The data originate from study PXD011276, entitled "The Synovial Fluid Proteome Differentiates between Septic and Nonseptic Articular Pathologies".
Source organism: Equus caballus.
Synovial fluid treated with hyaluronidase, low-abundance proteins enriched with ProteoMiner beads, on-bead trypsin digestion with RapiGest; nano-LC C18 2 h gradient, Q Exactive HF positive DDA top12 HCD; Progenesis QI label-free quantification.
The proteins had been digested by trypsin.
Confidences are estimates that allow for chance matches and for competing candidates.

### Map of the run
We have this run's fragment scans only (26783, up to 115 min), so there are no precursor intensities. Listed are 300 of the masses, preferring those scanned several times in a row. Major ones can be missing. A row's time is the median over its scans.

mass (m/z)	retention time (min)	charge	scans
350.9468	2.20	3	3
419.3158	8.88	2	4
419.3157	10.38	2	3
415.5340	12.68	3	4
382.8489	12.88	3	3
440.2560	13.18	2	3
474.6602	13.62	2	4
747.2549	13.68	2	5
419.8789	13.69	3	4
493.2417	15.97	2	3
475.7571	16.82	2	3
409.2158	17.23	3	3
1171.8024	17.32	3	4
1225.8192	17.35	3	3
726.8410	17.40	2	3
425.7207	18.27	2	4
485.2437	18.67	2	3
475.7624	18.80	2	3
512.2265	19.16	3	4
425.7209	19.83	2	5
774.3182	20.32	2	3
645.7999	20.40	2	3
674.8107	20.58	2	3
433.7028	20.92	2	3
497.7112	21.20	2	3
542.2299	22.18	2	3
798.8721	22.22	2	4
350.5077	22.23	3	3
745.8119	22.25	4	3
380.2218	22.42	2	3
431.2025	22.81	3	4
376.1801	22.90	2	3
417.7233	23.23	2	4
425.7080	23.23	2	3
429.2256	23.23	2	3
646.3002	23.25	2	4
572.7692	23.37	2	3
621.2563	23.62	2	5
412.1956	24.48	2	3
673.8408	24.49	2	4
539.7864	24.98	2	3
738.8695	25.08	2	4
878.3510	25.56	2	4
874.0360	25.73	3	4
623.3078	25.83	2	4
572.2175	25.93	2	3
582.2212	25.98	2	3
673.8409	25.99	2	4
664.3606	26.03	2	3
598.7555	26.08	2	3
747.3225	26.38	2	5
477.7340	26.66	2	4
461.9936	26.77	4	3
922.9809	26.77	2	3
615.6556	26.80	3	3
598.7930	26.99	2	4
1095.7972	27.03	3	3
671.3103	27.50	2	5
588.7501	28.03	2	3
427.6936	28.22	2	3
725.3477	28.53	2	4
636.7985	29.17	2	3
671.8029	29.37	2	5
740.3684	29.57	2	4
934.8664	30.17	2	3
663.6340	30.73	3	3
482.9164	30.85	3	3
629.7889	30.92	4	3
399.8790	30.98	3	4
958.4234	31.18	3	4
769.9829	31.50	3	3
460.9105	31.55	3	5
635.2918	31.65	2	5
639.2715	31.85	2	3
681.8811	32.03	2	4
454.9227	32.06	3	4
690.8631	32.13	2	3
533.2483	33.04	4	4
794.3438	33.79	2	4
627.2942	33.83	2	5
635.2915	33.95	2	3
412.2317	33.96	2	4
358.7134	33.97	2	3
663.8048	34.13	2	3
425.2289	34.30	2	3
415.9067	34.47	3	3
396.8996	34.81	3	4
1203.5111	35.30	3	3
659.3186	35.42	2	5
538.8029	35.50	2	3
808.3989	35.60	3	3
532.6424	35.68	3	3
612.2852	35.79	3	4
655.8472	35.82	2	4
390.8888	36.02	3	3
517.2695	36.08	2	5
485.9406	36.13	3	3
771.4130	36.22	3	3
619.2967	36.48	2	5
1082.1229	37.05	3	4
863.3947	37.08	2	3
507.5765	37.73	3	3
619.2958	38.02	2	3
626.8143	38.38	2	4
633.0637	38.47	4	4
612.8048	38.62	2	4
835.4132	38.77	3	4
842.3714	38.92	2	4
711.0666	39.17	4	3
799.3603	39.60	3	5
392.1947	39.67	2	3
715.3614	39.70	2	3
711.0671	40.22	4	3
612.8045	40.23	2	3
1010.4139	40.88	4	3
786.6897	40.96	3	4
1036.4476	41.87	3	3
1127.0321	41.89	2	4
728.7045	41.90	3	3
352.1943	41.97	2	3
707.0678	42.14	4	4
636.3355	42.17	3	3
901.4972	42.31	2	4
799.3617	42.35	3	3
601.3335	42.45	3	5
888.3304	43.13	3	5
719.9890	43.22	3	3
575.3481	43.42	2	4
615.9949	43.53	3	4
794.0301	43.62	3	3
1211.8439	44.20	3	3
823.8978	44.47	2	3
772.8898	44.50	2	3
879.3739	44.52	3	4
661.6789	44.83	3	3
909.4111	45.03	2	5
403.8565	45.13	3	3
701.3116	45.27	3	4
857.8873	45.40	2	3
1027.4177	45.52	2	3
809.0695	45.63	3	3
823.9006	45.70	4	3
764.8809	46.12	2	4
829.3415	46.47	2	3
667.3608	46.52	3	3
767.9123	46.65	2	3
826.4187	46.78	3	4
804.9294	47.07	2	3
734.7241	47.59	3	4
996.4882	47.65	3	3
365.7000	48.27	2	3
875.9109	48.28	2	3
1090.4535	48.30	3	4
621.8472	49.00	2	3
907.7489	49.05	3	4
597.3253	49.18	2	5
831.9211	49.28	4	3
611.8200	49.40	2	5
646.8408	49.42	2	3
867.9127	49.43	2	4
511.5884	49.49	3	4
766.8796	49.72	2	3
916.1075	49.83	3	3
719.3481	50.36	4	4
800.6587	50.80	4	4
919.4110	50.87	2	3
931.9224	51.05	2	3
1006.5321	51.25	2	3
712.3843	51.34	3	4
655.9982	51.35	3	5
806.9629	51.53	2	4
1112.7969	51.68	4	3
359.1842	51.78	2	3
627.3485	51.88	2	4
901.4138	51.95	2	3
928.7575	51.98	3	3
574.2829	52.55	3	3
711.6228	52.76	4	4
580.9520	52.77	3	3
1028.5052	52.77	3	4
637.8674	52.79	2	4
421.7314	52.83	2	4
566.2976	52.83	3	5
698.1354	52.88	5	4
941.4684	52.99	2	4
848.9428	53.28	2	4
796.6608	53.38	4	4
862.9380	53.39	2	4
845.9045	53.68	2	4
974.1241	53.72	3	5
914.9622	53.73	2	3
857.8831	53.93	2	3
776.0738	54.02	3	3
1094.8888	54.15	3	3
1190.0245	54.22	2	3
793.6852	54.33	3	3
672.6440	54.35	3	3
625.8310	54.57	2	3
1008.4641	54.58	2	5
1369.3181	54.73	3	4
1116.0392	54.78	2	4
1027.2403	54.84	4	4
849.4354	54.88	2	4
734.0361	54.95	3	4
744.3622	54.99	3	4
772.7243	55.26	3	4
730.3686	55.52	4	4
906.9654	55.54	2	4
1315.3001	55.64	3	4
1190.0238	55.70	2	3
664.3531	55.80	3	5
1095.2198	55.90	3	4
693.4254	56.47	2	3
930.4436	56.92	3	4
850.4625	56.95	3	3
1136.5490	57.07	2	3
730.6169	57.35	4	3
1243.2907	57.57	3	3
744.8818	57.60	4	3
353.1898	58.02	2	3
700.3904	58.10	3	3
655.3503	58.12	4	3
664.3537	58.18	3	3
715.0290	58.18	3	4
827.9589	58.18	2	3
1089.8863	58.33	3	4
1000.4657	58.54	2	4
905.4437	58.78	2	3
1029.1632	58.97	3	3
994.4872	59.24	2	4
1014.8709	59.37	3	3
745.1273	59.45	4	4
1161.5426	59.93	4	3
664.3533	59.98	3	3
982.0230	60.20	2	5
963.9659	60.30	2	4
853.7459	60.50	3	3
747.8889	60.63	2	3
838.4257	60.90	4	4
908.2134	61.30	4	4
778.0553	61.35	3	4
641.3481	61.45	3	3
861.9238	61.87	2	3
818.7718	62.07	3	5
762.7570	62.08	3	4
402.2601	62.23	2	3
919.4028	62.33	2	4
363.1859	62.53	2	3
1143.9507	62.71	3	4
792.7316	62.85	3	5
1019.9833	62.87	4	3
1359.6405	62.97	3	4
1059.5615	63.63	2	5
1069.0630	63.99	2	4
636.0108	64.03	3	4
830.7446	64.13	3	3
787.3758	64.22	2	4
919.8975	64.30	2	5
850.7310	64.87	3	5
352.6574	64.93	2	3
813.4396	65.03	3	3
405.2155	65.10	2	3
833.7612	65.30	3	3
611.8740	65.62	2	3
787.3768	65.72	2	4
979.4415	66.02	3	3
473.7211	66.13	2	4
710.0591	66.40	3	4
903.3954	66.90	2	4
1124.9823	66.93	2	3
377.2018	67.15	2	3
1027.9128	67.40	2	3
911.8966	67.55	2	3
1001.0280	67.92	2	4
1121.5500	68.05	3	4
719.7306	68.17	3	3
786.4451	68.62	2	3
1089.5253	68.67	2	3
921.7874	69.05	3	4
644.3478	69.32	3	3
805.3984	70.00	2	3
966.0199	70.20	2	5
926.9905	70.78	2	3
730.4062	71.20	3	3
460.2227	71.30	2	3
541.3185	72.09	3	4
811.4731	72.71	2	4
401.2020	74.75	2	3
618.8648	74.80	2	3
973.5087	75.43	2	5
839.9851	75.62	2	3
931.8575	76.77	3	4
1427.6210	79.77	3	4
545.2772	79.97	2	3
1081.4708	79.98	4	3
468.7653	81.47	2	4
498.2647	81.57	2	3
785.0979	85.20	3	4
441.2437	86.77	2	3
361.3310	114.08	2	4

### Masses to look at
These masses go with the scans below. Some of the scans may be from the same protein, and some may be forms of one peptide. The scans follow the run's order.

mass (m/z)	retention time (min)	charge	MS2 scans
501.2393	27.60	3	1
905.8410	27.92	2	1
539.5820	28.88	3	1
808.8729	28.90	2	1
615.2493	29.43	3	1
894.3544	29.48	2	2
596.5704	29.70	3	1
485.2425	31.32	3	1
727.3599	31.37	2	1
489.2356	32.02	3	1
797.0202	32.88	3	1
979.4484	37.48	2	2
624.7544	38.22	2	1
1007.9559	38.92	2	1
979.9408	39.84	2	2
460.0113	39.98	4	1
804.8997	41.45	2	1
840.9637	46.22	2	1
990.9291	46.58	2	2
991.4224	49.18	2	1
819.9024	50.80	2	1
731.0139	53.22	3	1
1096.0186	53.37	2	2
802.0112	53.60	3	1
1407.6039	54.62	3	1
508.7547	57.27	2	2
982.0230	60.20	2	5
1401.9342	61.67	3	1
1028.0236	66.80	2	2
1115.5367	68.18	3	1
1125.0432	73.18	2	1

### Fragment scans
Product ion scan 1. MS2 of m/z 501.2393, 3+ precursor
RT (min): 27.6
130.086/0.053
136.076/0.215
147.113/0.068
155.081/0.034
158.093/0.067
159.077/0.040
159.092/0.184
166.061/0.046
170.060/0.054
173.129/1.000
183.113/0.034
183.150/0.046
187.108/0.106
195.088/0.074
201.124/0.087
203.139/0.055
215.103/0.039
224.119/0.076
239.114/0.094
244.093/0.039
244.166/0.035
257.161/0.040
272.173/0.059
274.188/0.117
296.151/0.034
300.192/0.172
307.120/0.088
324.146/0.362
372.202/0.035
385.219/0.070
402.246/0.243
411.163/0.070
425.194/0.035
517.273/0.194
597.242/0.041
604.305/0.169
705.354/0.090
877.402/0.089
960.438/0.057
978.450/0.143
Peptide call: SLWHTGDTSDQVR
P(correct): 99%
From: Thrombospondin-4 (THBS4, F7E0P3)
Interpreted peaks:
| m/z | ion |
|---|---|
| 274.188 | y2 +VR |
| 402.246 | y3 +Q |
| 517.273 | y4 +D |
| 604.305 | y5 +S |
| 705.354 | y6 +T |
| 877.402 | y8 +GD |
| 978.450 | y9 +T |
| 201.124 | b2 +SL |
| 158.093 | y1-NH3 |
| 257.161 | y2-NH3 |
| 385.219 | y3-NH3 |
| 960.438 | y9-H2O |
| 183.113 | b2-H2O |
| 173.129 | a2 |
| 159.077 | internal TG |
| 239.114 | internal HT |
| 244.093 | internal DQ |
| 296.151 | internal WH-CO |
| 324.146 | internal WH |
| 411.163 | internal HTGD |
| 425.194 | internal WHT |
| 159.092 | immonium W |

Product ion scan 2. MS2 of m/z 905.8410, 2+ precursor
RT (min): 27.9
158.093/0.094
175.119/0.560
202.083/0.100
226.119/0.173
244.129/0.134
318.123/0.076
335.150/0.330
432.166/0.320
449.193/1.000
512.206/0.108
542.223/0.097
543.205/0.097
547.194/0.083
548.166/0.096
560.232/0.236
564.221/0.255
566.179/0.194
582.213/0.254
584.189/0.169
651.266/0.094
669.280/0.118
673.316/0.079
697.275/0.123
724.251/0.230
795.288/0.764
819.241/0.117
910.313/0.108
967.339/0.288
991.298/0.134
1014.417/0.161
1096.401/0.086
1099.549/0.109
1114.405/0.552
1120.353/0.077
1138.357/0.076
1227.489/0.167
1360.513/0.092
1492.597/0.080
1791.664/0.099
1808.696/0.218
Peptide call: NSDKDIFGDAC[Carbamidomethyl]DNC[Carbamidomethyl]R with an aluminium ion in place of three protons (+23.958 Da); the site is not settled
P(correct): 90%
From: Thrombospondin-4 (THBS4, F7E0P3)
Interpreted peaks:
| m/z | ion |
|---|---|
| 175.119 | y1 +R |
| 335.150 | y2 +C[Carbamidomethyl] |
| 449.193 | y3 +N |
| 564.221 | y4 +D |
| 724.251 | y5 +C[Carbamidomethyl] |
| 795.288 | y6 +A |
| 910.313 | y7 +D |
| 967.339 | y8 +G |
| 1114.405 | y9 +F |
| 1227.489 | y10 +I |
| 202.083 | b2 +NS |
| 584.189 | b5 +DKD[Cation:Al] |
| 697.275 | b6 +I |
| 158.093 | y1-NH3 |
| 318.123 | y2-NH3 |
| 432.166 | y3-NH3 |
| 547.194 | y4-NH3 |
| 1096.401 | y9-H2O |
| 566.179 | b5-H2O |
| 669.280 | a6 |
| 244.129 | internal DK |

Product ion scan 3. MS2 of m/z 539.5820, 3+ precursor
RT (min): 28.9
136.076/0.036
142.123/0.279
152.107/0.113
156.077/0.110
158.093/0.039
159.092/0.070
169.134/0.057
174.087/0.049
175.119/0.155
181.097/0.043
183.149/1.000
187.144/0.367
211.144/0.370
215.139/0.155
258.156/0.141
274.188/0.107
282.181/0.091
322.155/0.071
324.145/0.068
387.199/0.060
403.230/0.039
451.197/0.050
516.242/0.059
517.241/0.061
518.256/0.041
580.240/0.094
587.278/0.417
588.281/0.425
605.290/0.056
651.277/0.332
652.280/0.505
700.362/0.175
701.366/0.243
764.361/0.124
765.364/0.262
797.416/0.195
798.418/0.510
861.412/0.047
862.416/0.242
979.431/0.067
Peptide call: NSLWHTGDTSDQ[Deamidated]VR
P(correct): 85%
Other contenders: something unlisted, 15%
From: Thrombospondin-4 (THBS4, F7E0P3)
Interpreted peaks:
| m/z | ion |
|---|---|
| 175.119 | y1 +R |
| 274.188 | y2 +V |
| 403.230 | y3 +Q[Deamidated] |
| 518.256 | y4 +D |
| 605.290 | y5 +S |
| 979.431 | y9 |
| 158.093 | y1-NH3 |
| 587.278 | y5-H2O |
| 174.087 | a2 |
| 159.092 | immonium W |

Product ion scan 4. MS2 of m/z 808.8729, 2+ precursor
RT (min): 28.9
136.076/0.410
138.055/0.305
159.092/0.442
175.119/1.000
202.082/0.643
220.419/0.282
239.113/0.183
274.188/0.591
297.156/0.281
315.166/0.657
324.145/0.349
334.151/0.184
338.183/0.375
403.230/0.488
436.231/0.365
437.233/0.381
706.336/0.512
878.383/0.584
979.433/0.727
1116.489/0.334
The same neutral mass as scan 3, in a different charge state and at about the same time. Shared peaks include scan 3's y1, y2, y3 and y9.
Peptide call: NSLWHTGDTSDQ[Deamidated]VR
P(correct): 98%
From: Thrombospondin-4 (THBS4, F7E0P3)
Interpreted peaks:
| m/z | ion |
|---|---|
| 175.119 | y1 +R |
| 274.188 | y2 +V |
| 403.230 | y3 +Q[Deamidated] |
| 706.336 | y6 +TSD |
| 878.383 | y8 +GD |
| 979.433 | y9 +T |
| 1116.489 | y10 +H |
| 202.082 | b2 +NS |
| 315.166 | b3 +L |
| 297.156 | b3-H2O |
| 239.113 | internal HT |
| 324.145 | internal WH |
| 437.233 | internal LWH |
| 159.092 | immonium W |

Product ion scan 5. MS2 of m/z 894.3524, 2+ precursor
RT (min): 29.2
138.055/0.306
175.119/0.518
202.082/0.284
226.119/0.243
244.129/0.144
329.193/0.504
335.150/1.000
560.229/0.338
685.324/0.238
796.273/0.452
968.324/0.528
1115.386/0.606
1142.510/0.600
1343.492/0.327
Relative to scan 2, the neutral mass is about 22.98 Da lighter. Shared peaks include that scan's b2, y1 and y2.
Peptide call: NSDKDIFGDAC[Carbamidomethyl]DN[Deamidated]C[Carbamidomethyl]R
P(correct): 99%
From: Thrombospondin-4 (THBS4, F7E0P3)
Interpreted peaks:
| m/z | ion |
|---|---|
| 175.119 | y1 +R |
| 335.150 | y2 +C[Carbamidomethyl] |
| 796.273 | y6 |
| 968.324 | y8 +GD |
| 1115.386 | y9 +F |
| 1343.492 | y11 +DI |
| 202.082 | b2 +NS |
| 560.229 | b5 +DKD |
| 244.129 | internal DK |

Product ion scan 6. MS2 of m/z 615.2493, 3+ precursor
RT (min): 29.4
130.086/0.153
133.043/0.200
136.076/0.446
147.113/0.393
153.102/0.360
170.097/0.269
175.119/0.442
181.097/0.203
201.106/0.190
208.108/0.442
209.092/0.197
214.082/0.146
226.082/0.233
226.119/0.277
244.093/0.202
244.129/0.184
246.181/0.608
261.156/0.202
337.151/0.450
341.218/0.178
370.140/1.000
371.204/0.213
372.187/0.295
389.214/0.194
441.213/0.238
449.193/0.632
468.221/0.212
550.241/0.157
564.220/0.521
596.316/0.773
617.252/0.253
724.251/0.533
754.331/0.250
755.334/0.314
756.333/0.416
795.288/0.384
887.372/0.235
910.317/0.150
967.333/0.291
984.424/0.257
Against scan 2, this peptide measures about 33.06 Da heavier. Shared peaks include scan 2's y1, y3, y4, y5, y6, y7 and y8. Shifted by that mass: scan 2's b5 to 617.252.
Peptide call: [Carbamidomethyl]-NSDKDIFGDAC[Carbamidomethyl]DNC[Carbamidomethyl]R
P(correct): 70%
Other contenders: something unlisted, 30%
From: Thrombospondin-4 (THBS4, F7E0P3), if the peptide is right
Interpreted peaks:
| m/z | ion |
|---|---|
| 175.119 | y1 +R |
| 449.193 | y3 +NC[Carbamidomethyl] |
| 564.220 | y4 +D |
| 724.251 | y5 +C[Carbamidomethyl] |
| 795.288 | y6 +A |
| 910.317 | y7 +D |
| 967.333 | y8 +G |
| 617.252 | b5 |
| 244.093 | internal GDA |
| 133.043 | immonium C(cam) |

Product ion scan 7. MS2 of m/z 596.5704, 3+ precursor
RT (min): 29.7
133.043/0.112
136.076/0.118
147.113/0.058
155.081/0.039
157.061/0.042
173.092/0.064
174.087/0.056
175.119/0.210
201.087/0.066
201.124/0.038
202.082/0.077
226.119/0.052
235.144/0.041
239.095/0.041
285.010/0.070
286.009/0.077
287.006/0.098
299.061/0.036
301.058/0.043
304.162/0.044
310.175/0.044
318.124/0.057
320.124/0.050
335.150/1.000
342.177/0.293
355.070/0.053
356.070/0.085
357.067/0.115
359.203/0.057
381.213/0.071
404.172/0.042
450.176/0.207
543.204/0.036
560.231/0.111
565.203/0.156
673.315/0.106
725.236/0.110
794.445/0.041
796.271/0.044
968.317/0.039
Same neutral mass as scan 5, in a different charge state and at about the same time. Shared peaks include that scan's b2, b5, y1, y2, y6 and y8.
Peptide call: NSDKDIFGDAC[Carbamidomethyl]DN[Deamidated]C[Carbamidomethyl]R
P(correct): 99%
From: Thrombospondin-4 (THBS4, F7E0P3)
Interpreted peaks:
| m/z | ion |
|---|---|
| 175.119 | y1 +R |
| 335.150 | y2 +C[Carbamidomethyl] |
| 450.176 | y3 +N[Deamidated] |
| 565.203 | y4 +D |
| 725.236 | y5 +C[Carbamidomethyl] |
| 796.271 | y6 +A |
| 968.317 | y8 +GD |
| 202.082 | b2 +NS |
| 560.231 | b5 +DKD |
| 673.315 | b6 +I |
| 318.124 | y2-NH3 |
| 543.204 | b5-NH3 |
| 174.087 | a2 |
| 320.124 | internal FGD |
| 133.043 | immonium C(cam) |

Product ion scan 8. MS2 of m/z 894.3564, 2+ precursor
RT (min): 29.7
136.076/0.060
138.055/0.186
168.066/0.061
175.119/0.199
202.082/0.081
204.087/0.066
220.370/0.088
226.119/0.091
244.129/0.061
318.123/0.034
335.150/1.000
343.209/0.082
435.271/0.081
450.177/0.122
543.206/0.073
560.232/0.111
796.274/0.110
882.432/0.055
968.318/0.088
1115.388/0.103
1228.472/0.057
The same precursor as scan 5 and at about the same time. Recurring here: that scan's b2, b5, y1, y2, y6, y8 and y9.
Peptide call: NSDKDIFGDAC[Carbamidomethyl]DN[Deamidated]C[Carbamidomethyl]R
P(correct): 99%
From: Thrombospondin-4 (THBS4, F7E0P3)
Interpreted peaks:
| m/z | ion |
|---|---|
| 175.119 | y1 +R |
| 335.150 | y2 +C[Carbamidomethyl] |
| 450.177 | y3 +N[Deamidated] |
| 796.274 | y6 +AC[Carbamidomethyl]D |
| 968.318 | y8 +GD |
| 1115.388 | y9 +F |
| 1228.472 | y10 +I |
| 202.082 | b2 +NS |
| 560.232 | b5 +DKD |
| 318.123 | y2-NH3 |
| 543.206 | b5-NH3 |
| 244.129 | internal DK |

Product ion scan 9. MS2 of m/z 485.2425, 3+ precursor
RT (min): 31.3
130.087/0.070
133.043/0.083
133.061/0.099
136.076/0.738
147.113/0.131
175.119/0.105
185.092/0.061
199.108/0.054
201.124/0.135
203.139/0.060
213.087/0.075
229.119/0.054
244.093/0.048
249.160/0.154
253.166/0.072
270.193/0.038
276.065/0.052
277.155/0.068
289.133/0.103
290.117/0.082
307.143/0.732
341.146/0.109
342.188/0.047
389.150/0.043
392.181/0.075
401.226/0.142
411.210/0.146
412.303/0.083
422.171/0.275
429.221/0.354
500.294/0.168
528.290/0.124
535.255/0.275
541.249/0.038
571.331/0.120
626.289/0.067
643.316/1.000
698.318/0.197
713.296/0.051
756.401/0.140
Peptide call: RGAGSVDLYLDC[Carbamidomethyl]K
P(correct): 99%
From: Thrombospondin-4 (THBS4, F7E0P3)
Interpreted peaks:
| m/z | ion |
|---|---|
| 147.113 | y1 +K |
| 307.143 | y2 +C[Carbamidomethyl] |
| 422.171 | y3 +D |
| 535.255 | y4 +L |
| 698.318 | y5 +Y |
| 342.188 | b4 |
| 429.221 | b5 +S |
| 528.290 | b6 +V |
| 643.316 | b7 +D |
| 756.401 | b8 +L |
| 130.087 | y1-NH3 |
| 289.133 | y2-H2O |
| 290.117 | y2-NH3 |
| 341.146 | y5-NH3^2 |
| 411.210 | b5-H2O |
| 626.289 | b7-NH3 |
| 401.226 | a5 |
| 500.294 | a6 |
| 201.124 | internal DL-CO |
| 229.119 | internal DL |
| 249.160 | internal LY-CO |
| 276.065 | internal DC[Carbamidomethyl] |
| 277.155 | internal LY |
| 389.150 | internal LDC[Carbamidomethyl] |
| 392.181 | internal DLY |
| 133.043 | immonium C(cam) |
| 136.076 | immonium Y |

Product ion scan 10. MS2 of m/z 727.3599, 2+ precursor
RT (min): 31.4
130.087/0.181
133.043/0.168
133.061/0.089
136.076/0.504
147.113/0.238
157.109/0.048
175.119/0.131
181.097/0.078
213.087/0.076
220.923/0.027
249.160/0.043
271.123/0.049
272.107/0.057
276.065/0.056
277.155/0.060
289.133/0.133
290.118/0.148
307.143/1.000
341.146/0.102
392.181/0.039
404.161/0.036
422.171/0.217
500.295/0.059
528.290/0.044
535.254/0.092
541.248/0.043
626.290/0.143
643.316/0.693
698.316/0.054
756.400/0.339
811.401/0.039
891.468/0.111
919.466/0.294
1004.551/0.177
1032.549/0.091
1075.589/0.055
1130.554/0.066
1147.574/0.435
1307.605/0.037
The same neutral mass as scan 9, at another charge and at about the same time. Recurring here: scan 9's b6, b7, b8, y1, y2, y3, y4 and y5.
Peptide call: RGAGSVDLYLDC[Carbamidomethyl]K
P(correct): 99%
From: Thrombospondin-4 (THBS4, F7E0P3)
Interpreted peaks:
| m/z | ion |
|---|---|
| 147.113 | y1 +K |
| 307.143 | y2 +C[Carbamidomethyl] |
| 422.171 | y3 +D |
| 535.254 | y4 +L |
| 698.316 | y5 +Y |
| 811.401 | y6 +L |
| 528.290 | b6 |
| 643.316 | b7 +D |
| 756.400 | b8 +L |
| 919.466 | b9 +Y |
| 1032.549 | b10 +L |
| 1147.574 | b11 +D |
| 1307.605 | b12 +C[Carbamidomethyl] |
| 130.087 | y1-NH3 |
| 289.133 | y2-H2O |
| 290.118 | y2-NH3 |
| 404.161 | y3-H2O |
| 626.290 | b7-NH3 |
| 1130.554 | b11-NH3 |
| 500.295 | a6 |
| 891.468 | a9 |
| 1004.551 | a10 |
| 249.160 | internal LY-CO |
| 276.065 | internal DC[Carbamidomethyl] |
| 277.155 | internal LY |
| 392.181 | internal DLY |
| 133.043 | immonium C(cam) |
| 136.076 | immonium Y |

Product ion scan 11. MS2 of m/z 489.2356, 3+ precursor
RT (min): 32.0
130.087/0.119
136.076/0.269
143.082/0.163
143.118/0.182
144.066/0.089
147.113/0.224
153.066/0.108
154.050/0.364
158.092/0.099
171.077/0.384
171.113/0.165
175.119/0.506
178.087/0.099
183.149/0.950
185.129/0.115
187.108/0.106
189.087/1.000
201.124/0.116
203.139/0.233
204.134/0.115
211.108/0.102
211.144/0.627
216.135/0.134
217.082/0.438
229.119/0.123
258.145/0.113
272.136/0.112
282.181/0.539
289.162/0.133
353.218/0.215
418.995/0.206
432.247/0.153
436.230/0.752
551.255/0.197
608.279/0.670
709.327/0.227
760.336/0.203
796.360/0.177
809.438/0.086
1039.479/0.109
Peptide call: SEPLAATSTGDFNR
P(correct): 99%
From: Thrombospondin-4 (THBS4, F7E0P3)
Interpreted peaks:
| m/z | ion |
|---|---|
| 175.119 | y1 +R |
| 289.162 | y2 +N |
| 436.230 | y3 +F |
| 551.255 | y4 +D |
| 608.279 | y5 +G |
| 709.327 | y6 +T |
| 796.360 | y7 +S |
| 1039.479 | y10 +AAT |
| 217.082 | b2 +SE |
| 158.092 | y1-NH3 |
| 272.136 | y2-NH3 |
| 189.087 | a2 |
| 143.082 | internal AA |
| 183.149 | internal PL-CO |
| 185.129 | internal LA |
| 211.144 | internal PL |
| 282.181 | internal PLA |
| 353.218 | internal PLAA |

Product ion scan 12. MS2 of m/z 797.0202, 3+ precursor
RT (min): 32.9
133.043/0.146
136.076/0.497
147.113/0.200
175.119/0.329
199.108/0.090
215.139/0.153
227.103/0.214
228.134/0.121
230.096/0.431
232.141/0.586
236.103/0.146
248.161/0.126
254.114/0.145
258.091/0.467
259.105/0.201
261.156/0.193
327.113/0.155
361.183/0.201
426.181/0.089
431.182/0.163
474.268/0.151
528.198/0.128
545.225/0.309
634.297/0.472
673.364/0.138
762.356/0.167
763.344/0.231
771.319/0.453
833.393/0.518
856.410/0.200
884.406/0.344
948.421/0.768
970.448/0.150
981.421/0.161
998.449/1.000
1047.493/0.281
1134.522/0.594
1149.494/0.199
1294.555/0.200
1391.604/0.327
Peptide call: NC[Carbamidomethyl]RNPELNPC[Carbamidomethyl]SVN[Deamidated]AQC[Carbamidomethyl]IEGR
P(correct): 99%
From: Thrombospondin-4 (THBS4, F7E0P3)
Interpreted peaks:
| m/z | ion |
|---|---|
| 175.119 | y1 +R |
| 232.141 | y2 +G |
| 361.183 | y3 +E |
| 474.268 | y4 +I |
| 634.297 | y5 +C[Carbamidomethyl] |
| 762.356 | y6 +Q |
| 833.393 | y7 +A |
| 948.421 | y8 +N[Deamidated] |
| 1047.493 | y9 +V |
| 1134.522 | y10 +S |
| 1294.555 | y11 +C[Carbamidomethyl] |
| 1391.604 | y12 +P |
| 431.182 | b3 +NC[Carbamidomethyl]R |
| 545.225 | b4 +N |
| 771.319 | b6 +PE |
| 884.406 | b7 +L |
| 998.449 | b8 +N |
| 528.198 | b4-NH3 |
| 981.421 | b8-NH3 |
| 856.410 | a7 |
| 970.448 | a8 |
| 199.108 | internal PE-CO |
| 227.103 | internal PE |
| 228.134 | internal LN |
| 230.096 | internal PC[Carbamidomethyl]-CO |
| 258.091 | internal PC[Carbamidomethyl] |
| 133.043 | immonium C(cam) |

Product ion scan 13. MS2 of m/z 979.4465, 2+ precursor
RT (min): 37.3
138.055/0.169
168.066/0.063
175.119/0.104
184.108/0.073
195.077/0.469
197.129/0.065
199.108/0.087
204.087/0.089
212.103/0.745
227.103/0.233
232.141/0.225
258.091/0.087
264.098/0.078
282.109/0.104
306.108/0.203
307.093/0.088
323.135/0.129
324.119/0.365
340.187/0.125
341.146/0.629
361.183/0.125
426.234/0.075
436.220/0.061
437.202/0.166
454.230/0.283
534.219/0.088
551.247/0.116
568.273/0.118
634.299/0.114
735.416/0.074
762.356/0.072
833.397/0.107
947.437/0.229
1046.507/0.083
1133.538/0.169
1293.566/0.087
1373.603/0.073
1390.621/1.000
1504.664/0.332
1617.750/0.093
Relative to scan 12, the neutral mass is about 431.16 Da lighter. Shared peaks include scan 12's y1, y2, y3, y5, y6 and y7.
Peptide call: NPELNPC[Carbamidomethyl]SVNAQC[Carbamidomethyl]IEGR
P(correct): 99%
From: Thrombospondin-4 (THBS4, F7E0P3)
Interpreted peaks:
| m/z | ion |
|---|---|
| 175.119 | y1 +R |
| 232.141 | y2 +G |
| 361.183 | y3 +E |
| 634.299 | y5 +C[Carbamidomethyl]I |
| 762.356 | y6 +Q |
| 833.397 | y7 +A |
| 947.437 | y8 +N |
| 1046.507 | y9 +V |
| 1133.538 | y10 +S |
| 1293.566 | y11 +C[Carbamidomethyl] |
| 1390.621 | y12 +P |
| 1504.664 | y13 +N |
| 1617.750 | y14 +L |
| 212.103 | b2 +NP |
| 341.146 | b3 +E |
| 454.230 | b4 +L |
| 568.273 | b5 +N |
| 1373.603 | y12-NH3 |
| 195.077 | b2-NH3 |
| 323.135 | b3-H2O |
| 324.119 | b3-NH3 |
| 436.220 | b4-H2O |
| 437.202 | b4-NH3 |
| 551.247 | b5-NH3 |
| 184.108 | a2 |
| 426.234 | a4 |
| 199.108 | internal PE-CO |
| 227.103 | internal PE |
| 258.091 | internal PC[Carbamidomethyl] |
| 340.187 | internal PEL |

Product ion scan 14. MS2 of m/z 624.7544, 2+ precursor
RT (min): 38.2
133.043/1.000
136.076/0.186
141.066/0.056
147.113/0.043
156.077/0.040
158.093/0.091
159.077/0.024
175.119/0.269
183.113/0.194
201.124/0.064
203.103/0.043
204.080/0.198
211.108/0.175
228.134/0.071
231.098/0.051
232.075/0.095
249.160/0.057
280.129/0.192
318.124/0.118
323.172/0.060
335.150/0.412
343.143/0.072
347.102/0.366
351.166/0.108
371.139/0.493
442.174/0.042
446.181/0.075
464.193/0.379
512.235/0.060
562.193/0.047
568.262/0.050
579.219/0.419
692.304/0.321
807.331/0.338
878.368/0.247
Peptide call: [Gln->pyro-Glu]-QVC[Carbamidomethyl]ADIDEC[Carbamidomethyl]R
P(correct): 99%
From: Thrombospondin-4 (THBS4, F7E0P3)
Interpreted peaks:
| m/z | ion |
|---|---|
| 175.119 | y1 +R |
| 335.150 | y2 +C[Carbamidomethyl] |
| 464.193 | y3 +E |
| 579.219 | y4 +D |
| 692.304 | y5 +I |
| 807.331 | y6 +D |
| 878.368 | y7 +A |
| 211.108 | b2 +[Gln->pyro-Glu]-QV |
| 371.139 | b3 +C[Carbamidomethyl] |
| 442.174 | b4 +A |
| 158.093 | y1-NH3 |
| 318.124 | y2-NH3 |
| 446.181 | y3-H2O |
| 562.193 | y4-NH3 |
| 183.113 | a2 |
| 343.143 | a3 |
| 204.080 | internal C[Carbamidomethyl]A-CO |
| 232.075 | internal C[Carbamidomethyl]A |
| 347.102 | internal C[Carbamidomethyl]AD |
| 133.043 | immonium C(cam) |

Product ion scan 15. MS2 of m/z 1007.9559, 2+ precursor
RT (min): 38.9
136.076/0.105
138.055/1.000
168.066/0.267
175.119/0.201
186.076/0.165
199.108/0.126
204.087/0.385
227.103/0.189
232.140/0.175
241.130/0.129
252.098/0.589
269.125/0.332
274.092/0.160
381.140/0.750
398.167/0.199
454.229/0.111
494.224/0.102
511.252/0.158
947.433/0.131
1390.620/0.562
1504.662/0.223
Peptide call: none found

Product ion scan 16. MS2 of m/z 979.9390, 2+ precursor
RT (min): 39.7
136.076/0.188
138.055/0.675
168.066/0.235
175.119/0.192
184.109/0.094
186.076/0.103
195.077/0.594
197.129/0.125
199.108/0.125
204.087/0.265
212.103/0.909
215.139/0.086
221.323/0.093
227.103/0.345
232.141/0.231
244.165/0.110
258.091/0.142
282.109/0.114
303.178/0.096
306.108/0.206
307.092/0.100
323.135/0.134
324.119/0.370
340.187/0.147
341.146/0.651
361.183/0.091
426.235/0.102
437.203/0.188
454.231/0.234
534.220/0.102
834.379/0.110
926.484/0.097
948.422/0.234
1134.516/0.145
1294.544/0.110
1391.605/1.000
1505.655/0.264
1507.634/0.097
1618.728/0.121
Against scan 13, this peptide measures about 0.98 Da heavier. Recurring here: scan 13's b2, b3, b4, y1, y2 and y3. Shifted by that mass: scan 13's y7 to 834.379, y8 to 948.422, y10 to 1134.516, y11 to 1294.544, y12 to 1391.605.
Peptide call: NPELNPC[Carbamidomethyl]SVNAQ[Deamidated]C[Carbamidomethyl]IEGR
P(correct): 90%
Other contenders: NPELNPC[Carbamidomethyl]SVN[Deamidated]AQC[Carbamidomethyl]IEGR, 5%
These differ only in where the modification sits.
From: Thrombospondin-4 (THBS4, F7E0P3)
Interpreted peaks, assuming the first:
| m/z | ion |
|---|---|
| 175.119 | y1 +R |
| 232.141 | y2 +G |
| 361.183 | y3 +E |
| 834.379 | y7 |
| 948.422 | y8 +N |
| 1134.516 | y10 +SV |
| 1294.544 | y11 +C[Carbamidomethyl] |
| 1391.605 | y12 +P |
| 1505.655 | y13 +N |
| 1618.728 | y14 +L |
| 212.103 | b2 +NP |
| 341.146 | b3 +E |
| 454.231 | b4 +L |
| 195.077 | b2-NH3 |
| 323.135 | b3-H2O |
| 324.119 | b3-NH3 |
| 437.203 | b4-NH3 |
| 184.109 | a2 |
| 426.235 | a4 |
| 199.108 | internal PE-CO |
| 227.103 | internal PE |
| 258.091 | internal PC[Carbamidomethyl] |
| 340.187 | internal PEL |

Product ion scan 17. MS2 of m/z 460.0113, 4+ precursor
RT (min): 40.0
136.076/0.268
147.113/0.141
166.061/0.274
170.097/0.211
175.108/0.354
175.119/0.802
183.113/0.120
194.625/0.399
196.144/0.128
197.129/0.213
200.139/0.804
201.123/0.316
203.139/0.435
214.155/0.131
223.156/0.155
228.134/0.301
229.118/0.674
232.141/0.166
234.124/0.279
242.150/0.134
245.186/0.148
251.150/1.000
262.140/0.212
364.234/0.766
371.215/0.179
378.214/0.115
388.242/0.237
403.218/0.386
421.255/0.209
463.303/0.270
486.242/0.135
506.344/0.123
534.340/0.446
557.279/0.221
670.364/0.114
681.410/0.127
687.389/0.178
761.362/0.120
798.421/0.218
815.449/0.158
Peptide call: IHLVAFNNLQLADGRR
P(correct): 99%
From: Thrombospondin-4 (THBS4, F7E0P3)
Interpreted peaks:
| m/z | ion |
|---|---|
| 175.119 | y1 +R |
| 388.242 | y3 +GR |
| 194.625 | y3^2 |
| 687.389 | y6 +LAD |
| 815.449 | y7 +Q |
| 251.150 | b2 +IH |
| 364.234 | b3 +L |
| 463.303 | b4 +V |
| 534.340 | b5 +A |
| 681.410 | b6 +F |
| 371.215 | y3-NH3 |
| 486.242 | y4-NH3 |
| 557.279 | y5-NH3 |
| 670.364 | y6-NH3 |
| 798.421 | y7-NH3 |
| 223.156 | a2 |
| 506.344 | a5 |
| 200.139 | internal NL-CO |
| 214.155 | internal LQ-CO |
| 228.134 | internal NL |
| 242.150 | internal LQ |
| 421.255 | internal HLVA |

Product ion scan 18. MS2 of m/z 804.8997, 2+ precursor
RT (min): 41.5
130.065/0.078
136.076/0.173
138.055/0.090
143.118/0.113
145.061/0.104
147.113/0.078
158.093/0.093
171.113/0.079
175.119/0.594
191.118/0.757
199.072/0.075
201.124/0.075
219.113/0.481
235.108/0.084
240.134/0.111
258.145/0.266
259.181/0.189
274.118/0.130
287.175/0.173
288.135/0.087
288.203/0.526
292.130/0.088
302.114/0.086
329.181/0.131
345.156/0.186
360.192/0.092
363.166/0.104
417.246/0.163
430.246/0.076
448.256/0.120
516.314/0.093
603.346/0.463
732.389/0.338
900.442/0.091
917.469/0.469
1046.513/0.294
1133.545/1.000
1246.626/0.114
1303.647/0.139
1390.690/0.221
Peptide call: AFSGLSQ[Deamidated]NAESVELR
P(correct): 99%
From: Thrombospondin-4 (THBS4, F7E0P3)
Interpreted peaks:
| m/z | ion |
|---|---|
| 175.119 | y1 +R |
| 288.203 | y2 +L |
| 417.246 | y3 +E |
| 516.314 | y4 +V |
| 603.346 | y5 +S |
| 732.389 | y6 +E |
| 917.469 | y8 +NA |
| 1046.513 | y9 +Q[Deamidated] |
| 1133.545 | y10 +S |
| 1246.626 | y11 +L |
| 1303.647 | y12 +G |
| 1390.690 | y13 +S |
| 219.113 | b2 +AF |
| 363.166 | b4 +SG |
| 158.093 | y1-NH3 |
| 900.442 | y8-NH3 |
| 288.135 | b3-H2O |
| 345.156 | b4-H2O |
| 191.118 | a2 |
| 143.118 | internal GL-CO |
| 145.061 | internal SG |
| 171.113 | internal GL |
| 201.124 | internal LS |
| 235.108 | internal FS |
| 240.134 | internal SGL-H2O |
| 258.145 | internal SGL |
| 274.118 | internal FSG-H2O |
| 292.130 | internal FSG |

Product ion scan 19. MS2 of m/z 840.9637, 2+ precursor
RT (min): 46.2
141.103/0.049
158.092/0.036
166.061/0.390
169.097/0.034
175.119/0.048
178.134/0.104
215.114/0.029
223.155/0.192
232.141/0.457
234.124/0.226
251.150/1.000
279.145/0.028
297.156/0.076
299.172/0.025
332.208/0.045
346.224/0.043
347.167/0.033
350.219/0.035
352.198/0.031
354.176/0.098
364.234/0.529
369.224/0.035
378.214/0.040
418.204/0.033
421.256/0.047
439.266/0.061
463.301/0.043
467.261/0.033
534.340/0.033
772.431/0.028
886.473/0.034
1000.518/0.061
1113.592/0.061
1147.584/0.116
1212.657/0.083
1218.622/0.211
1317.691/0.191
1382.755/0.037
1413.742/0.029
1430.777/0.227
Relative to scan 17, the neutral mass is about 156.10 Da lighter. The peaks in common include that scan's b2, b3, b4, b5 and y1. Moved by the same mass: scan 17's y3 to 232.141 (y2 here).
Peptide call: IHLVAFNNLQLADGR
P(correct): 99%
From: Thrombospondin-4 (THBS4, F7E0P3)
Interpreted peaks:
| m/z | ion |
|---|---|
| 175.119 | y1 +R |
| 232.141 | y2 +G |
| 347.167 | y3 +D |
| 418.204 | y4 +A |
| 772.431 | y7 +LQL |
| 886.473 | y8 +N |
| 1000.518 | y9 +N |
| 1147.584 | y10 +F |
| 1218.622 | y11 +A |
| 1317.691 | y12 +V |
| 1430.777 | y13 +L |
| 251.150 | b2 +IH |
| 364.234 | b3 +L |
| 463.301 | b4 +V |
| 534.340 | b5 +A |
| 158.092 | y1-NH3 |
| 215.114 | y2-NH3 |
| 1413.742 | y13-NH3 |
| 346.224 | b3-H2O |
| 223.155 | a2 |
| 350.219 | internal HLV |
| 421.256 | internal HLVA |

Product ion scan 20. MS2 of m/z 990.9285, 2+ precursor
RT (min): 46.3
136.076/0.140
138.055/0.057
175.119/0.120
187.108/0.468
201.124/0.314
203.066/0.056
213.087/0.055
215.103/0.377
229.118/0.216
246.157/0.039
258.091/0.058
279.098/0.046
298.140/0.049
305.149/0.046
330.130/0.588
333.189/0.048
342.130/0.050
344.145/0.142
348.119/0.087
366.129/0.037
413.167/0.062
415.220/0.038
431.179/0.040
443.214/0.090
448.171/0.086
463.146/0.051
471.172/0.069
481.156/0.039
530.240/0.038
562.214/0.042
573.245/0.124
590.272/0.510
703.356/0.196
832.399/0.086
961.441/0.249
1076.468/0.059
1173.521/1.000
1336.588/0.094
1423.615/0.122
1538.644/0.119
Peptide call: DVDIDSYPDEELPC[Carbamidomethyl]SAR
P(correct): 99%
From: Thrombospondin-4 (THBS4, F7E0P3)
Interpreted peaks:
| m/z | ion |
|---|---|
| 175.119 | y1 +R |
| 246.157 | y2 +A |
| 333.189 | y3 +S |
| 590.272 | y5 +PC[Carbamidomethyl] |
| 703.356 | y6 +L |
| 832.399 | y7 +E |
| 961.441 | y8 +E |
| 1076.468 | y9 +D |
| 1173.521 | y10 +P |
| 1336.588 | y11 +Y |
| 1423.615 | y12 +S |
| 1538.644 | y13 +D |
| 215.103 | b2 +DV |
| 330.130 | b3 +D |
| 443.214 | b4 +I |
| 573.245 | y5-NH3 |
| 187.108 | a2 |
| 415.220 | a4 |
| 201.124 | internal DI-CO |
| 203.066 | internal DS |
| 213.087 | internal PD |
| 229.118 | internal DI |
| 258.091 | internal PC[Carbamidomethyl] |
| 342.130 | internal PDE |
| 344.145 | internal DID |
| 348.119 | internal DSY-H2O |
| 366.129 | internal DSY |
| 431.179 | internal DIDS |
| 471.172 | internal PDEE |
| 136.076 | immonium Y |

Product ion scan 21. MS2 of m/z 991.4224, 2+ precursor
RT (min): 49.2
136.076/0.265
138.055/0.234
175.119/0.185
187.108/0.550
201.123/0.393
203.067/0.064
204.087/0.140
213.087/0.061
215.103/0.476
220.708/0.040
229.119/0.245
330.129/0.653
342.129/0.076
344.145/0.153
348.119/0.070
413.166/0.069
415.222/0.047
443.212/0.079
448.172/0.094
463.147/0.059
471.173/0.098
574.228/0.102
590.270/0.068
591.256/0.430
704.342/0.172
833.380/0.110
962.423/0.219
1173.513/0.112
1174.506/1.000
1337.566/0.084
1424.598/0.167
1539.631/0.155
Peptide call: no reliable match

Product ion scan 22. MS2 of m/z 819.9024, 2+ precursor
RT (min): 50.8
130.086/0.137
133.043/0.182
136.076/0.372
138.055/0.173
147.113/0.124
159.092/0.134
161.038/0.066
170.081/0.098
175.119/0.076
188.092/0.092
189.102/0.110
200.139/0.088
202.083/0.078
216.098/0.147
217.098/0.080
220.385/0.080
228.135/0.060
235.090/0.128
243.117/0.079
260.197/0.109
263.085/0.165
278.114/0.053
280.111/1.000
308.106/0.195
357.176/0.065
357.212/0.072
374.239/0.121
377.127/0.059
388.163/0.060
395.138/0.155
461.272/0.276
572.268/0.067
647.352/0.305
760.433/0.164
Peptide call: C[Carbamidomethyl]FSQENIIWSNLK
P(correct): 99%
From: Thrombospondin-4 (THBS4, F7E0P3)
Interpreted peaks:
| m/z | ion |
|---|---|
| 147.113 | y1 +K |
| 260.197 | y2 +L |
| 374.239 | y3 +N |
| 461.272 | y4 +S |
| 647.352 | y5 +W |
| 760.433 | y6 +I |
| 308.106 | b2 +C[Carbamidomethyl]F |
| 395.138 | b3 +S |
| 130.086 | y1-NH3 |
| 357.212 | y3-NH3 |
| 377.127 | b3-H2O |
| 133.043 | a1 |
| 280.111 | a2 |
| 200.139 | internal NI-CO |
| 202.083 | internal SN |
| 216.098 | internal SQ |
| 228.135 | internal NI |
| 357.176 | internal ENI |
| 388.163 | internal WSN |
| 159.092 | immonium W |

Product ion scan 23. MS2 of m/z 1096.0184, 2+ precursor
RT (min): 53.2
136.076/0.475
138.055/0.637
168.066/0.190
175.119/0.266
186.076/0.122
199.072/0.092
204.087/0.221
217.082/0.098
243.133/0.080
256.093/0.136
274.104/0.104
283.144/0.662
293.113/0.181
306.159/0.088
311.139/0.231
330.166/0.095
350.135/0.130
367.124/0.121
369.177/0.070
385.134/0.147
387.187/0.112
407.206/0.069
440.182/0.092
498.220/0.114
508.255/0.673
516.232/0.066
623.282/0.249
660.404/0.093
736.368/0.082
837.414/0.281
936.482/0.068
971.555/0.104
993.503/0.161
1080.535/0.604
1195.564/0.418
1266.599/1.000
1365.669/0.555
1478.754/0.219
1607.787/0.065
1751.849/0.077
Peptide call: FYEGSELVADSGVTIDTTMR
P(correct): 99%
From: Thrombospondin-4 (THBS4, F7E0P3)
Interpreted peaks:
| m/z | ion |
|---|---|
| 175.119 | y1 +R |
| 306.159 | y2 +M |
| 407.206 | y3 +T |
| 508.255 | y4 +T |
| 623.282 | y5 +D |
| 736.368 | y6 +I |
| 837.414 | y7 +T |
| 936.482 | y8 +V |
| 993.503 | y9 +G |
| 1080.535 | y10 +S |
| 1195.564 | y11 +D |
| 1266.599 | y12 +A |
| 1365.669 | y13 +V |
| 1478.754 | y14 +L |
| 1607.787 | y15 +E |
| 1751.849 | y17 +GS |
| 311.139 | b2 +FY |
| 440.182 | b3 +E |
| 283.144 | a2 |
| 199.072 | internal SE-H2O |
| 217.082 | internal SE |
| 243.133 | internal EL |
| 256.093 | internal EGS-H2O |
| 274.104 | internal EGS |
| 293.113 | internal YE |
| 330.166 | internal SEL |
| 350.135 | internal YEG |
| 387.187 | internal GSEL |
| 136.076 | immonium Y |

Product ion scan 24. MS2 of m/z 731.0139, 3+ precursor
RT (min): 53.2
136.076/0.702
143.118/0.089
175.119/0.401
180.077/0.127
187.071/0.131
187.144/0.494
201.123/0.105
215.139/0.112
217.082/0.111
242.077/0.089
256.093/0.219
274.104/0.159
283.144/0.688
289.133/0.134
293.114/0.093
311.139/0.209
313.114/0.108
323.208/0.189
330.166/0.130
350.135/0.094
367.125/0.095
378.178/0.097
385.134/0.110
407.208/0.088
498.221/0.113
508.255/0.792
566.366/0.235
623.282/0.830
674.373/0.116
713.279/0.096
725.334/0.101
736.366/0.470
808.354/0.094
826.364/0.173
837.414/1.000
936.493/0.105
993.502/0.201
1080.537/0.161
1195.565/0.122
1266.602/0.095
The same neutral mass as scan 23, at another charge and at about the same time. Shared peaks include that scan's y4, y5, y6, y7, y9, y10, y11 and y12.
Peptide call: FYEGSELVADSGVTIDTTMR
P(correct): 99%
From: Thrombospondin-4 (THBS4, F7E0P3)
Interpreted peaks:
| m/z | ion |
|---|---|
| 175.119 | y1 +R |
| 407.208 | y3 +TM |
| 508.255 | y4 +T |
| 623.282 | y5 +D |
| 736.366 | y6 +I |
| 837.414 | y7 +T |
| 993.502 | y9 +GV |
| 1080.537 | y10 +S |
| 1195.565 | y11 +D |
| 1266.602 | y12 +A |
| 311.139 | b2 +FY |
| 713.279 | b6 |
| 826.364 | b7 +L |
| 289.133 | y2-NH3 |
| 808.354 | b7-H2O |
| 283.144 | a2 |
| 725.334 | precursor-NH3^3 |
| 187.071 | internal EG |
| 187.144 | internal TI-CO |
| 201.123 | internal VT |
| 215.139 | internal TI |
| 217.082 | internal SE |
| 256.093 | internal EGS-H2O |
| 274.104 | internal EGS |
| 293.114 | internal YE |
| 330.166 | internal SEL |
| 350.135 | internal YEG |
| 136.076 | immonium Y |

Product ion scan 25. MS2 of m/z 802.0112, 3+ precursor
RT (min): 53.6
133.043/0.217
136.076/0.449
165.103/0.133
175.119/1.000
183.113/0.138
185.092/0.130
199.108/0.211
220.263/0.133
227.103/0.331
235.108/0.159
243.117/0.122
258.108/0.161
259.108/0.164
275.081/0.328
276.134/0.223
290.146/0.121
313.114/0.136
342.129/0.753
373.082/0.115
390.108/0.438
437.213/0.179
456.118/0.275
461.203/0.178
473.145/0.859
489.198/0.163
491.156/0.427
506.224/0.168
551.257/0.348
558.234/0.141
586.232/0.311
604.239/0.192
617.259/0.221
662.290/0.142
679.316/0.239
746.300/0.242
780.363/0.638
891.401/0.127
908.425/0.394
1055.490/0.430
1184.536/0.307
Peptide call: C[Carbamidomethyl]NDTIPEDFQEFQTQNFDR
P(correct): 99%
From: Thrombospondin-4 (THBS4, F7E0P3)
Interpreted peaks:
| m/z | ion |
|---|---|
| 175.119 | y1 +R |
| 290.146 | y2 +D |
| 437.213 | y3 +F |
| 551.257 | y4 +N |
| 276.134 | y4^2 |
| 679.316 | y5 +Q |
| 780.363 | y6 +T |
| 908.425 | y7 +Q |
| 1055.490 | y8 +F |
| 1184.536 | y9 +E |
| 275.081 | b2 +C[Carbamidomethyl]N |
| 390.108 | b3 +D |
| 491.156 | b4 +T |
| 604.239 | b5 +I |
| 662.290 | y5-NH3 |
| 891.401 | y7-NH3 |
| 373.082 | b3-NH3 |
| 473.145 | b4-H2O |
| 586.232 | b5-H2O |
| 133.043 | a1 |
| 199.108 | internal PE-CO |
| 227.103 | internal PE |
| 258.108 | internal QE |
| 342.129 | internal PED |
| 489.198 | internal PEDF |
| 506.224 | internal EFQT |
| 617.259 | internal PEDFQ |
| 746.300 | internal PEDFQE |

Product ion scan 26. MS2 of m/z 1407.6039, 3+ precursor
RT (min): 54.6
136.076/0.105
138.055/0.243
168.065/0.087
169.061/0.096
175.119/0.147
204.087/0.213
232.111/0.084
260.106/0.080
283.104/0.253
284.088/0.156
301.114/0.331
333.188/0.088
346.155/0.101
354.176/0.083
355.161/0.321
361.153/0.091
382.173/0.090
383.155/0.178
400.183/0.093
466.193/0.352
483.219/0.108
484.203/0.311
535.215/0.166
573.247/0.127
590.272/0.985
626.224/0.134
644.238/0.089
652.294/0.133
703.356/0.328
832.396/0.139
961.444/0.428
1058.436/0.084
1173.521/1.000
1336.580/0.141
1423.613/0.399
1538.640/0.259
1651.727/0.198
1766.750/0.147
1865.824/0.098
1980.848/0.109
Against scan 20, this peptide measures about 2239.95 Da heavier. The peaks in common include scan 20's y5, y6, y7, y8, y10, y11, y12 and y13.
Peptide call: QGDVTC[Carbamidomethyl]VC[Carbamidomethyl]GVGWAGDGYIC[Carbamidomethyl]GKDVDIDSYPDEELPC[Carbamidomethyl]SAR
P(correct): 90%
From: Thrombospondin-4 (THBS4, F7E0P3)
Interpreted peaks:
| m/z | ion |
|---|---|
| 175.119 | y1 +R |
| 333.188 | y3 +SA |
| 590.272 | y5 +PC[Carbamidomethyl] |
| 703.356 | y6 +L |
| 832.396 | y7 +E |
| 961.444 | y8 +E |
| 1173.521 | y10 +PD |
| 1336.580 | y11 +Y |
| 1423.613 | y12 +S |
| 1538.640 | y13 +D |
| 1651.727 | y14 +I |
| 1766.750 | y15 +D |
| 1865.824 | y16 +V |
| 1980.848 | y17 +D |
| 301.114 | b3 +QGD |
| 400.183 | b4 +V |
| 573.247 | y5-NH3 |
| 169.061 | b2-NH3 |
| 283.104 | b3-H2O |
| 284.088 | b3-NH3 |
| 382.173 | b4-H2O |
| 383.155 | b4-NH3 |
| 483.219 | b5-H2O |
| 484.203 | b5-NH3 |
| 644.238 | b6-NH3 |
| 1058.436 | b10-H2O |
| 232.111 | internal C[Carbamidomethyl]V-CO |
| 260.106 | internal C[Carbamidomethyl]V |
| 346.155 | internal C[Carbamidomethyl]GK |
| 361.153 | internal VTC[Carbamidomethyl] |
| 136.076 | immonium Y |

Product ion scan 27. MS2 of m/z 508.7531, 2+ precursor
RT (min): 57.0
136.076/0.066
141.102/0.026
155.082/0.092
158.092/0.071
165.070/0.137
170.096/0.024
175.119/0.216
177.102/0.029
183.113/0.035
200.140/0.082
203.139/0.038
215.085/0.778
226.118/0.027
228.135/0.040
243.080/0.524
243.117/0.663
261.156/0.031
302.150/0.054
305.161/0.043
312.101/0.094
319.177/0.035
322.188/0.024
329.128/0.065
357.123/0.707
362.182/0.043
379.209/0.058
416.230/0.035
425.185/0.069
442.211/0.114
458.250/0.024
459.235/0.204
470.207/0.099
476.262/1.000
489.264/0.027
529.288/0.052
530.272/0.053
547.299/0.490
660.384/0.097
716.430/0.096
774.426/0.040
Peptide call: C[Pyro-carbamidomethyl]VNLAPGFR
P(correct): 75%
Other contenders: something unlisted, 25%
From: Thrombospondin-4 (THBS4, F7E0P3), if the peptide is right
Interpreted peaks:
| m/z | ion |
|---|---|
| 175.119 | y1 +R |
| 322.188 | y2 +F |
| 379.209 | y3 +G |
| 476.262 | y4 +P |
| 547.299 | y5 +A |
| 660.384 | y6 +L |
| 774.426 | y7 +N |
| 243.080 | b2 +C[Pyro-carbamidomethyl]V |
| 357.123 | b3 +N |
| 470.207 | b4 +L |
| 158.092 | y1-NH3 |
| 305.161 | y2-NH3 |
| 362.182 | y3-NH3 |
| 458.250 | y4-H2O |
| 459.235 | y4-NH3 |
| 530.272 | y5-NH3 |
| 215.085 | a2 |
| 329.128 | a3 |
| 442.211 | a4 |
| 155.082 | internal PG |
| 200.140 | internal NL-CO |
| 226.118 | internal APG |
| 228.135 | internal NL |
| 302.150 | internal PGF |

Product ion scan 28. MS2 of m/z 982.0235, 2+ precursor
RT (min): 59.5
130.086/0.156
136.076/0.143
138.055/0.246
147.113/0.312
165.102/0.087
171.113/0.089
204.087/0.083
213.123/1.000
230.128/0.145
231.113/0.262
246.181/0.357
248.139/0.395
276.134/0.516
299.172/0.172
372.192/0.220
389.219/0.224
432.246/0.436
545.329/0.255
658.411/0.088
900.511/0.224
Peptide call: QFLGQM[Oxidation]TQLNQLLGEVK
P(correct): 99%
From: Thrombospondin-4 (THBS4, F7E0P3)
Interpreted peaks:
| m/z | ion |
|---|---|
| 147.113 | y1 +K |
| 246.181 | y2 +V |
| 432.246 | y4 +GE |
| 545.329 | y5 +L |
| 658.411 | y6 +L |
| 900.511 | y8 +NQ |
| 276.134 | b2 +QF |
| 389.219 | b3 +L |
| 130.086 | y1-NH3 |
| 372.192 | b3-NH3 |
| 248.139 | a2 |
| 171.113 | internal LG |
| 299.172 | internal LGQ |

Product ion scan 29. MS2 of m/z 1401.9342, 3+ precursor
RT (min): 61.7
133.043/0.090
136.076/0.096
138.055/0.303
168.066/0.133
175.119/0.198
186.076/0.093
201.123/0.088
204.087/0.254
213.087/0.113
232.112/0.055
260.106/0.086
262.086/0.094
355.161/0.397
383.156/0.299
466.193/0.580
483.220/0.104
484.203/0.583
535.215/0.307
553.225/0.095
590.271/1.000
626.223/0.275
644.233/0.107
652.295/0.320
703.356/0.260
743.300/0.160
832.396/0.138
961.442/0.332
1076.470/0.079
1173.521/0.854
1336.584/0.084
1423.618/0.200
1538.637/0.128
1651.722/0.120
Relative to scan 26, the neutral mass is about 17.01 Da lighter. The peaks in common include that scan's y6, y7, y8, y10, y11, y12, y13 and y14.
Peptide call: [Gln->pyro-Glu]-QGDVTC[Carbamidomethyl]VC[Carbamidomethyl]GVGWAGDGYIC[Carbamidomethyl]GKDVDIDSYPDEELPC[Carbamidomethyl]SAR
P(correct): 90%
From: Thrombospondin-4 (THBS4, F7E0P3)
Interpreted peaks:
| m/z | ion |
|---|---|
| 175.119 | y1 +R |
| 590.271 | y5 |
| 703.356 | y6 +L |
| 832.396 | y7 +E |
| 961.442 | y8 +E |
| 1076.470 | y9 +D |
| 1173.521 | y10 +P |
| 1336.584 | y11 +Y |
| 1423.618 | y12 +S |
| 1538.637 | y13 +D |
| 1651.722 | y14 +I |
| 383.156 | b4 |
| 484.203 | b5 +T |
| 644.233 | b6 +C[Carbamidomethyl] |
| 743.300 | b7 +V |
| 466.193 | b5-H2O |
| 626.223 | b6-H2O |
| 355.161 | a4 |
| 201.123 | internal VT |
| 213.087 | internal PD |
| 232.112 | internal C[Carbamidomethyl]V-CO |
| 260.106 | internal C[Carbamidomethyl]V |
| 262.086 | internal TC[Carbamidomethyl] |
| 133.043 | immonium C(cam) |
| 136.076 | immonium Y |

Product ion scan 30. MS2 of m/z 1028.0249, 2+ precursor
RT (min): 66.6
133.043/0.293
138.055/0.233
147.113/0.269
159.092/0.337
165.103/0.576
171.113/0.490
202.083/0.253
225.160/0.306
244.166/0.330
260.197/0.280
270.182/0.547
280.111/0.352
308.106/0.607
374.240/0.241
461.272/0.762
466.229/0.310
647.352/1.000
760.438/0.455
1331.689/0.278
Compared with scan 22, the neutral mass is about 416.24 Da heavier. The peaks in common include scan 22's y1, y2, y3, y4, y5 and y6.
Peptide call: LGVFC[Carbamidomethyl]FSQENIIWSNLK
P(correct): 99%
From: Thrombospondin-4 (THBS4, F7E0P3)
Interpreted peaks:
| m/z | ion |
|---|---|
| 147.113 | y1 +K |
| 260.197 | y2 +L |
| 374.240 | y3 +N |
| 461.272 | y4 +S |
| 647.352 | y5 +W |
| 760.438 | y6 +I |
| 1331.689 | y11 |
| 171.113 | b2 +LG |
| 270.182 | b3 +V |
| 202.083 | internal SN |
| 280.111 | internal FC[Carbamidomethyl]-CO |
| 308.106 | internal FC[Carbamidomethyl] |
| 133.043 | immonium C(cam) |
| 159.092 | immonium W |

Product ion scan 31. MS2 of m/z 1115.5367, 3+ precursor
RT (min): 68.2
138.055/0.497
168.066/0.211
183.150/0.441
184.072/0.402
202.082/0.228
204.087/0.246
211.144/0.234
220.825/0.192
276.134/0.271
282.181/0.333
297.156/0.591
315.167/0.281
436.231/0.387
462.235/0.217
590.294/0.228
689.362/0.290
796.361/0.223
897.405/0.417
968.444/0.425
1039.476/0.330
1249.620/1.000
Peptide call: [Carbamidomethyl]-GSLFQVASLQDC[Carbamidomethyl]FLQQSEPLAATSTGDFNR
P(correct): 40%
Other contenders: something unlisted, 60%
From: Thrombospondin-4 (THBS4, F7E0P3), if the peptide is right
Interpreted peaks:
| m/z | ion |
|---|---|
| 436.231 | y3 +FNR |
| 276.134 | y4^2 +D |
| 796.361 | y7 +STG |
| 897.405 | y8 +T |
| 968.444 | y9 +A |
| 1039.476 | y10 +A |
| 1249.620 | y12 +PL |
| 202.082 | b2 +[Carbamidomethyl]-GS |
| 315.167 | b3 +L |
| 462.235 | b4 +F |
| 590.294 | b5 +Q |
| 689.362 | b6 +V |
| 184.072 | b2-H2O |
| 297.156 | b3-H2O |
| 183.150 | internal PL-CO |
| 211.144 | internal PL |
| 282.181 | internal PLA |

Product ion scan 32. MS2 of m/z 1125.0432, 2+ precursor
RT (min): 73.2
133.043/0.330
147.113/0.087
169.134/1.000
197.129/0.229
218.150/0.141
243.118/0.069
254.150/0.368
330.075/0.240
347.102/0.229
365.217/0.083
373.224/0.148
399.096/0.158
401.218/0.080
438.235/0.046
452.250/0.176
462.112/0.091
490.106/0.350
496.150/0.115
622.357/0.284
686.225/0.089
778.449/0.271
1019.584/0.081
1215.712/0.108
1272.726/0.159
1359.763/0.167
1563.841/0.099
Peptide call: C[Pyro-carbamidomethyl]DAC[Carbamidomethyl]PVGFSGPVLQGVGISFAK
P(correct): 70%
Other contenders: something unlisted, 30%
From: Thrombospondin-4 (THBS4, F7E0P3), if the peptide is right
Interpreted peaks:
| m/z | ion |
|---|---|
| 147.113 | y1 +K |
| 218.150 | y2 +A |
| 365.217 | y3 +F |
| 452.250 | y4 +S |
| 622.357 | y6 +GI |
| 778.449 | y8 +GV |
| 1019.584 | y10 +LQ |
| 1215.712 | y12 +PV |
| 1272.726 | y13 +G |
| 1359.763 | y14 +S |
| 1563.841 | y16 +GF |
| 330.075 | b3 +C[Pyro-carbamidomethyl]DA |
| 490.106 | b4 +C[Carbamidomethyl] |
| 686.225 | b6 +PV |
| 462.112 | a4 |
| 169.134 | internal PV-CO |
| 197.129 | internal PV |
| 254.150 | internal PVG |
| 347.102 | internal DAC[Carbamidomethyl] |
| 401.218 | internal PVGF |
| 133.043 | immonium C(cam) |

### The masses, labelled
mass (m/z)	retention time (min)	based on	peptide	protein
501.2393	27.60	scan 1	SLWHTGDTSDQVR	THBS4
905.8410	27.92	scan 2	NSDKDIFGDAC[Carbamidomethyl]DNC[Carbamidomethyl]R + an aluminium ion in place of three protons (+23.958 Da) (site open)	THBS4
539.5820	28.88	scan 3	NSLWHTGDTSDQ[Deamidated]VR	THBS4
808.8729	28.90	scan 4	NSLWHTGDTSDQ[Deamidated]VR	THBS4
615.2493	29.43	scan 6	[Carbamidomethyl]-NSDKDIFGDAC[Carbamidomethyl]DNC[Carbamidomethyl]R (uncertain)	THBS4, if the peptide is right
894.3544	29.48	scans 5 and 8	NSDKDIFGDAC[Carbamidomethyl]DN[Deamidated]C[Carbamidomethyl]R	THBS4
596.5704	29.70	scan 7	NSDKDIFGDAC[Carbamidomethyl]DN[Deamidated]C[Carbamidomethyl]R	THBS4
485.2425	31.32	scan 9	RGAGSVDLYLDC[Carbamidomethyl]K	THBS4
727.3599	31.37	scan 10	RGAGSVDLYLDC[Carbamidomethyl]K	THBS4
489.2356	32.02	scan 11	SEPLAATSTGDFNR	THBS4
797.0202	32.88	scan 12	NC[Carbamidomethyl]RNPELNPC[Carbamidomethyl]SVN[Deamidated]AQC[Carbamidomethyl]IEGR	THBS4
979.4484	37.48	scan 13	NPELNPC[Carbamidomethyl]SVNAQC[Carbamidomethyl]IEGR	THBS4
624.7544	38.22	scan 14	[Gln->pyro-Glu]-QVC[Carbamidomethyl]ADIDEC[Carbamidomethyl]R	THBS4
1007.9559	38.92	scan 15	unknown	-
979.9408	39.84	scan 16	NPELNPC[Carbamidomethyl]SVNAQ[Deamidated]C[Carbamidomethyl]IEGR (site uncertain)	THBS4
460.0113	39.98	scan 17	IHLVAFNNLQLADGRR	THBS4
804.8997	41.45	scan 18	AFSGLSQ[Deamidated]NAESVELR	THBS4
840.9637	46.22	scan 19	IHLVAFNNLQLADGR	THBS4
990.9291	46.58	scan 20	DVDIDSYPDEELPC[Carbamidomethyl]SAR	THBS4
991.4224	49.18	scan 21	unknown	-
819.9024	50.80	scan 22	C[Carbamidomethyl]FSQENIIWSNLK	THBS4
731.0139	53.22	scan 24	FYEGSELVADSGVTIDTTMR	THBS4
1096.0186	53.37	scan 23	FYEGSELVADSGVTIDTTMR	THBS4
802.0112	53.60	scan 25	C[Carbamidomethyl]NDTIPEDFQEFQTQNFDR	THBS4
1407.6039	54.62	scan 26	QGDVTC[Carbamidomethyl]VC[Carbamidomethyl]GVGWAGDGYIC[Carbamidomethyl]GKDVDIDSYPDEELPC[Carbamidomethyl]SAR	THBS4
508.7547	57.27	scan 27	C[Pyro-carbamidomethyl]VNLAPGFR (uncertain)	THBS4, if the peptide is right
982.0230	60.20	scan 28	QFLGQM[Oxidation]TQLNQLLGEVK	THBS4
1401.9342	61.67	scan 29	[Gln->pyro-Glu]-QGDVTC[Carbamidomethyl]VC[Carbamidomethyl]GVGWAGDGYIC[Carbamidomethyl]GKDVDIDSYPDEELPC[Carbamidomethyl]SAR	THBS4
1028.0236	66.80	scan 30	LGVFC[Carbamidomethyl]FSQENIIWSNLK	THBS4
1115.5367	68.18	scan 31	[Carbamidomethyl]-GSLFQVASLQDC[Carbamidomethyl]FLQQSEPLAATSTGDFNR (only a guess)	THBS4, if the peptide is right
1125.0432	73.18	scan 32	C[Pyro-carbamidomethyl]DAC[Carbamidomethyl]PVGFSGPVLQGVGISFAK (uncertain)	THBS4, if the peptide is right

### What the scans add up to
- Scans 1, 2, 3, 4, 5, 7, 8, 9, 10, 11, 12, 13, 14, 16, 17, 18, 19, 20, 22, 23, 24, 25, 26, 28, 29 and 30: 18 peptides of Thrombospondin-4 (THBS4, F7E0P3). These scans cover residues 109-124, 136-148, 159-173, 208-238, 375-384, 423-480, 533-547, 851-864, 898-917, 921-937 and 940-958 of its 961 residues. Scans 6, 27, 31 and 32 may belong here too.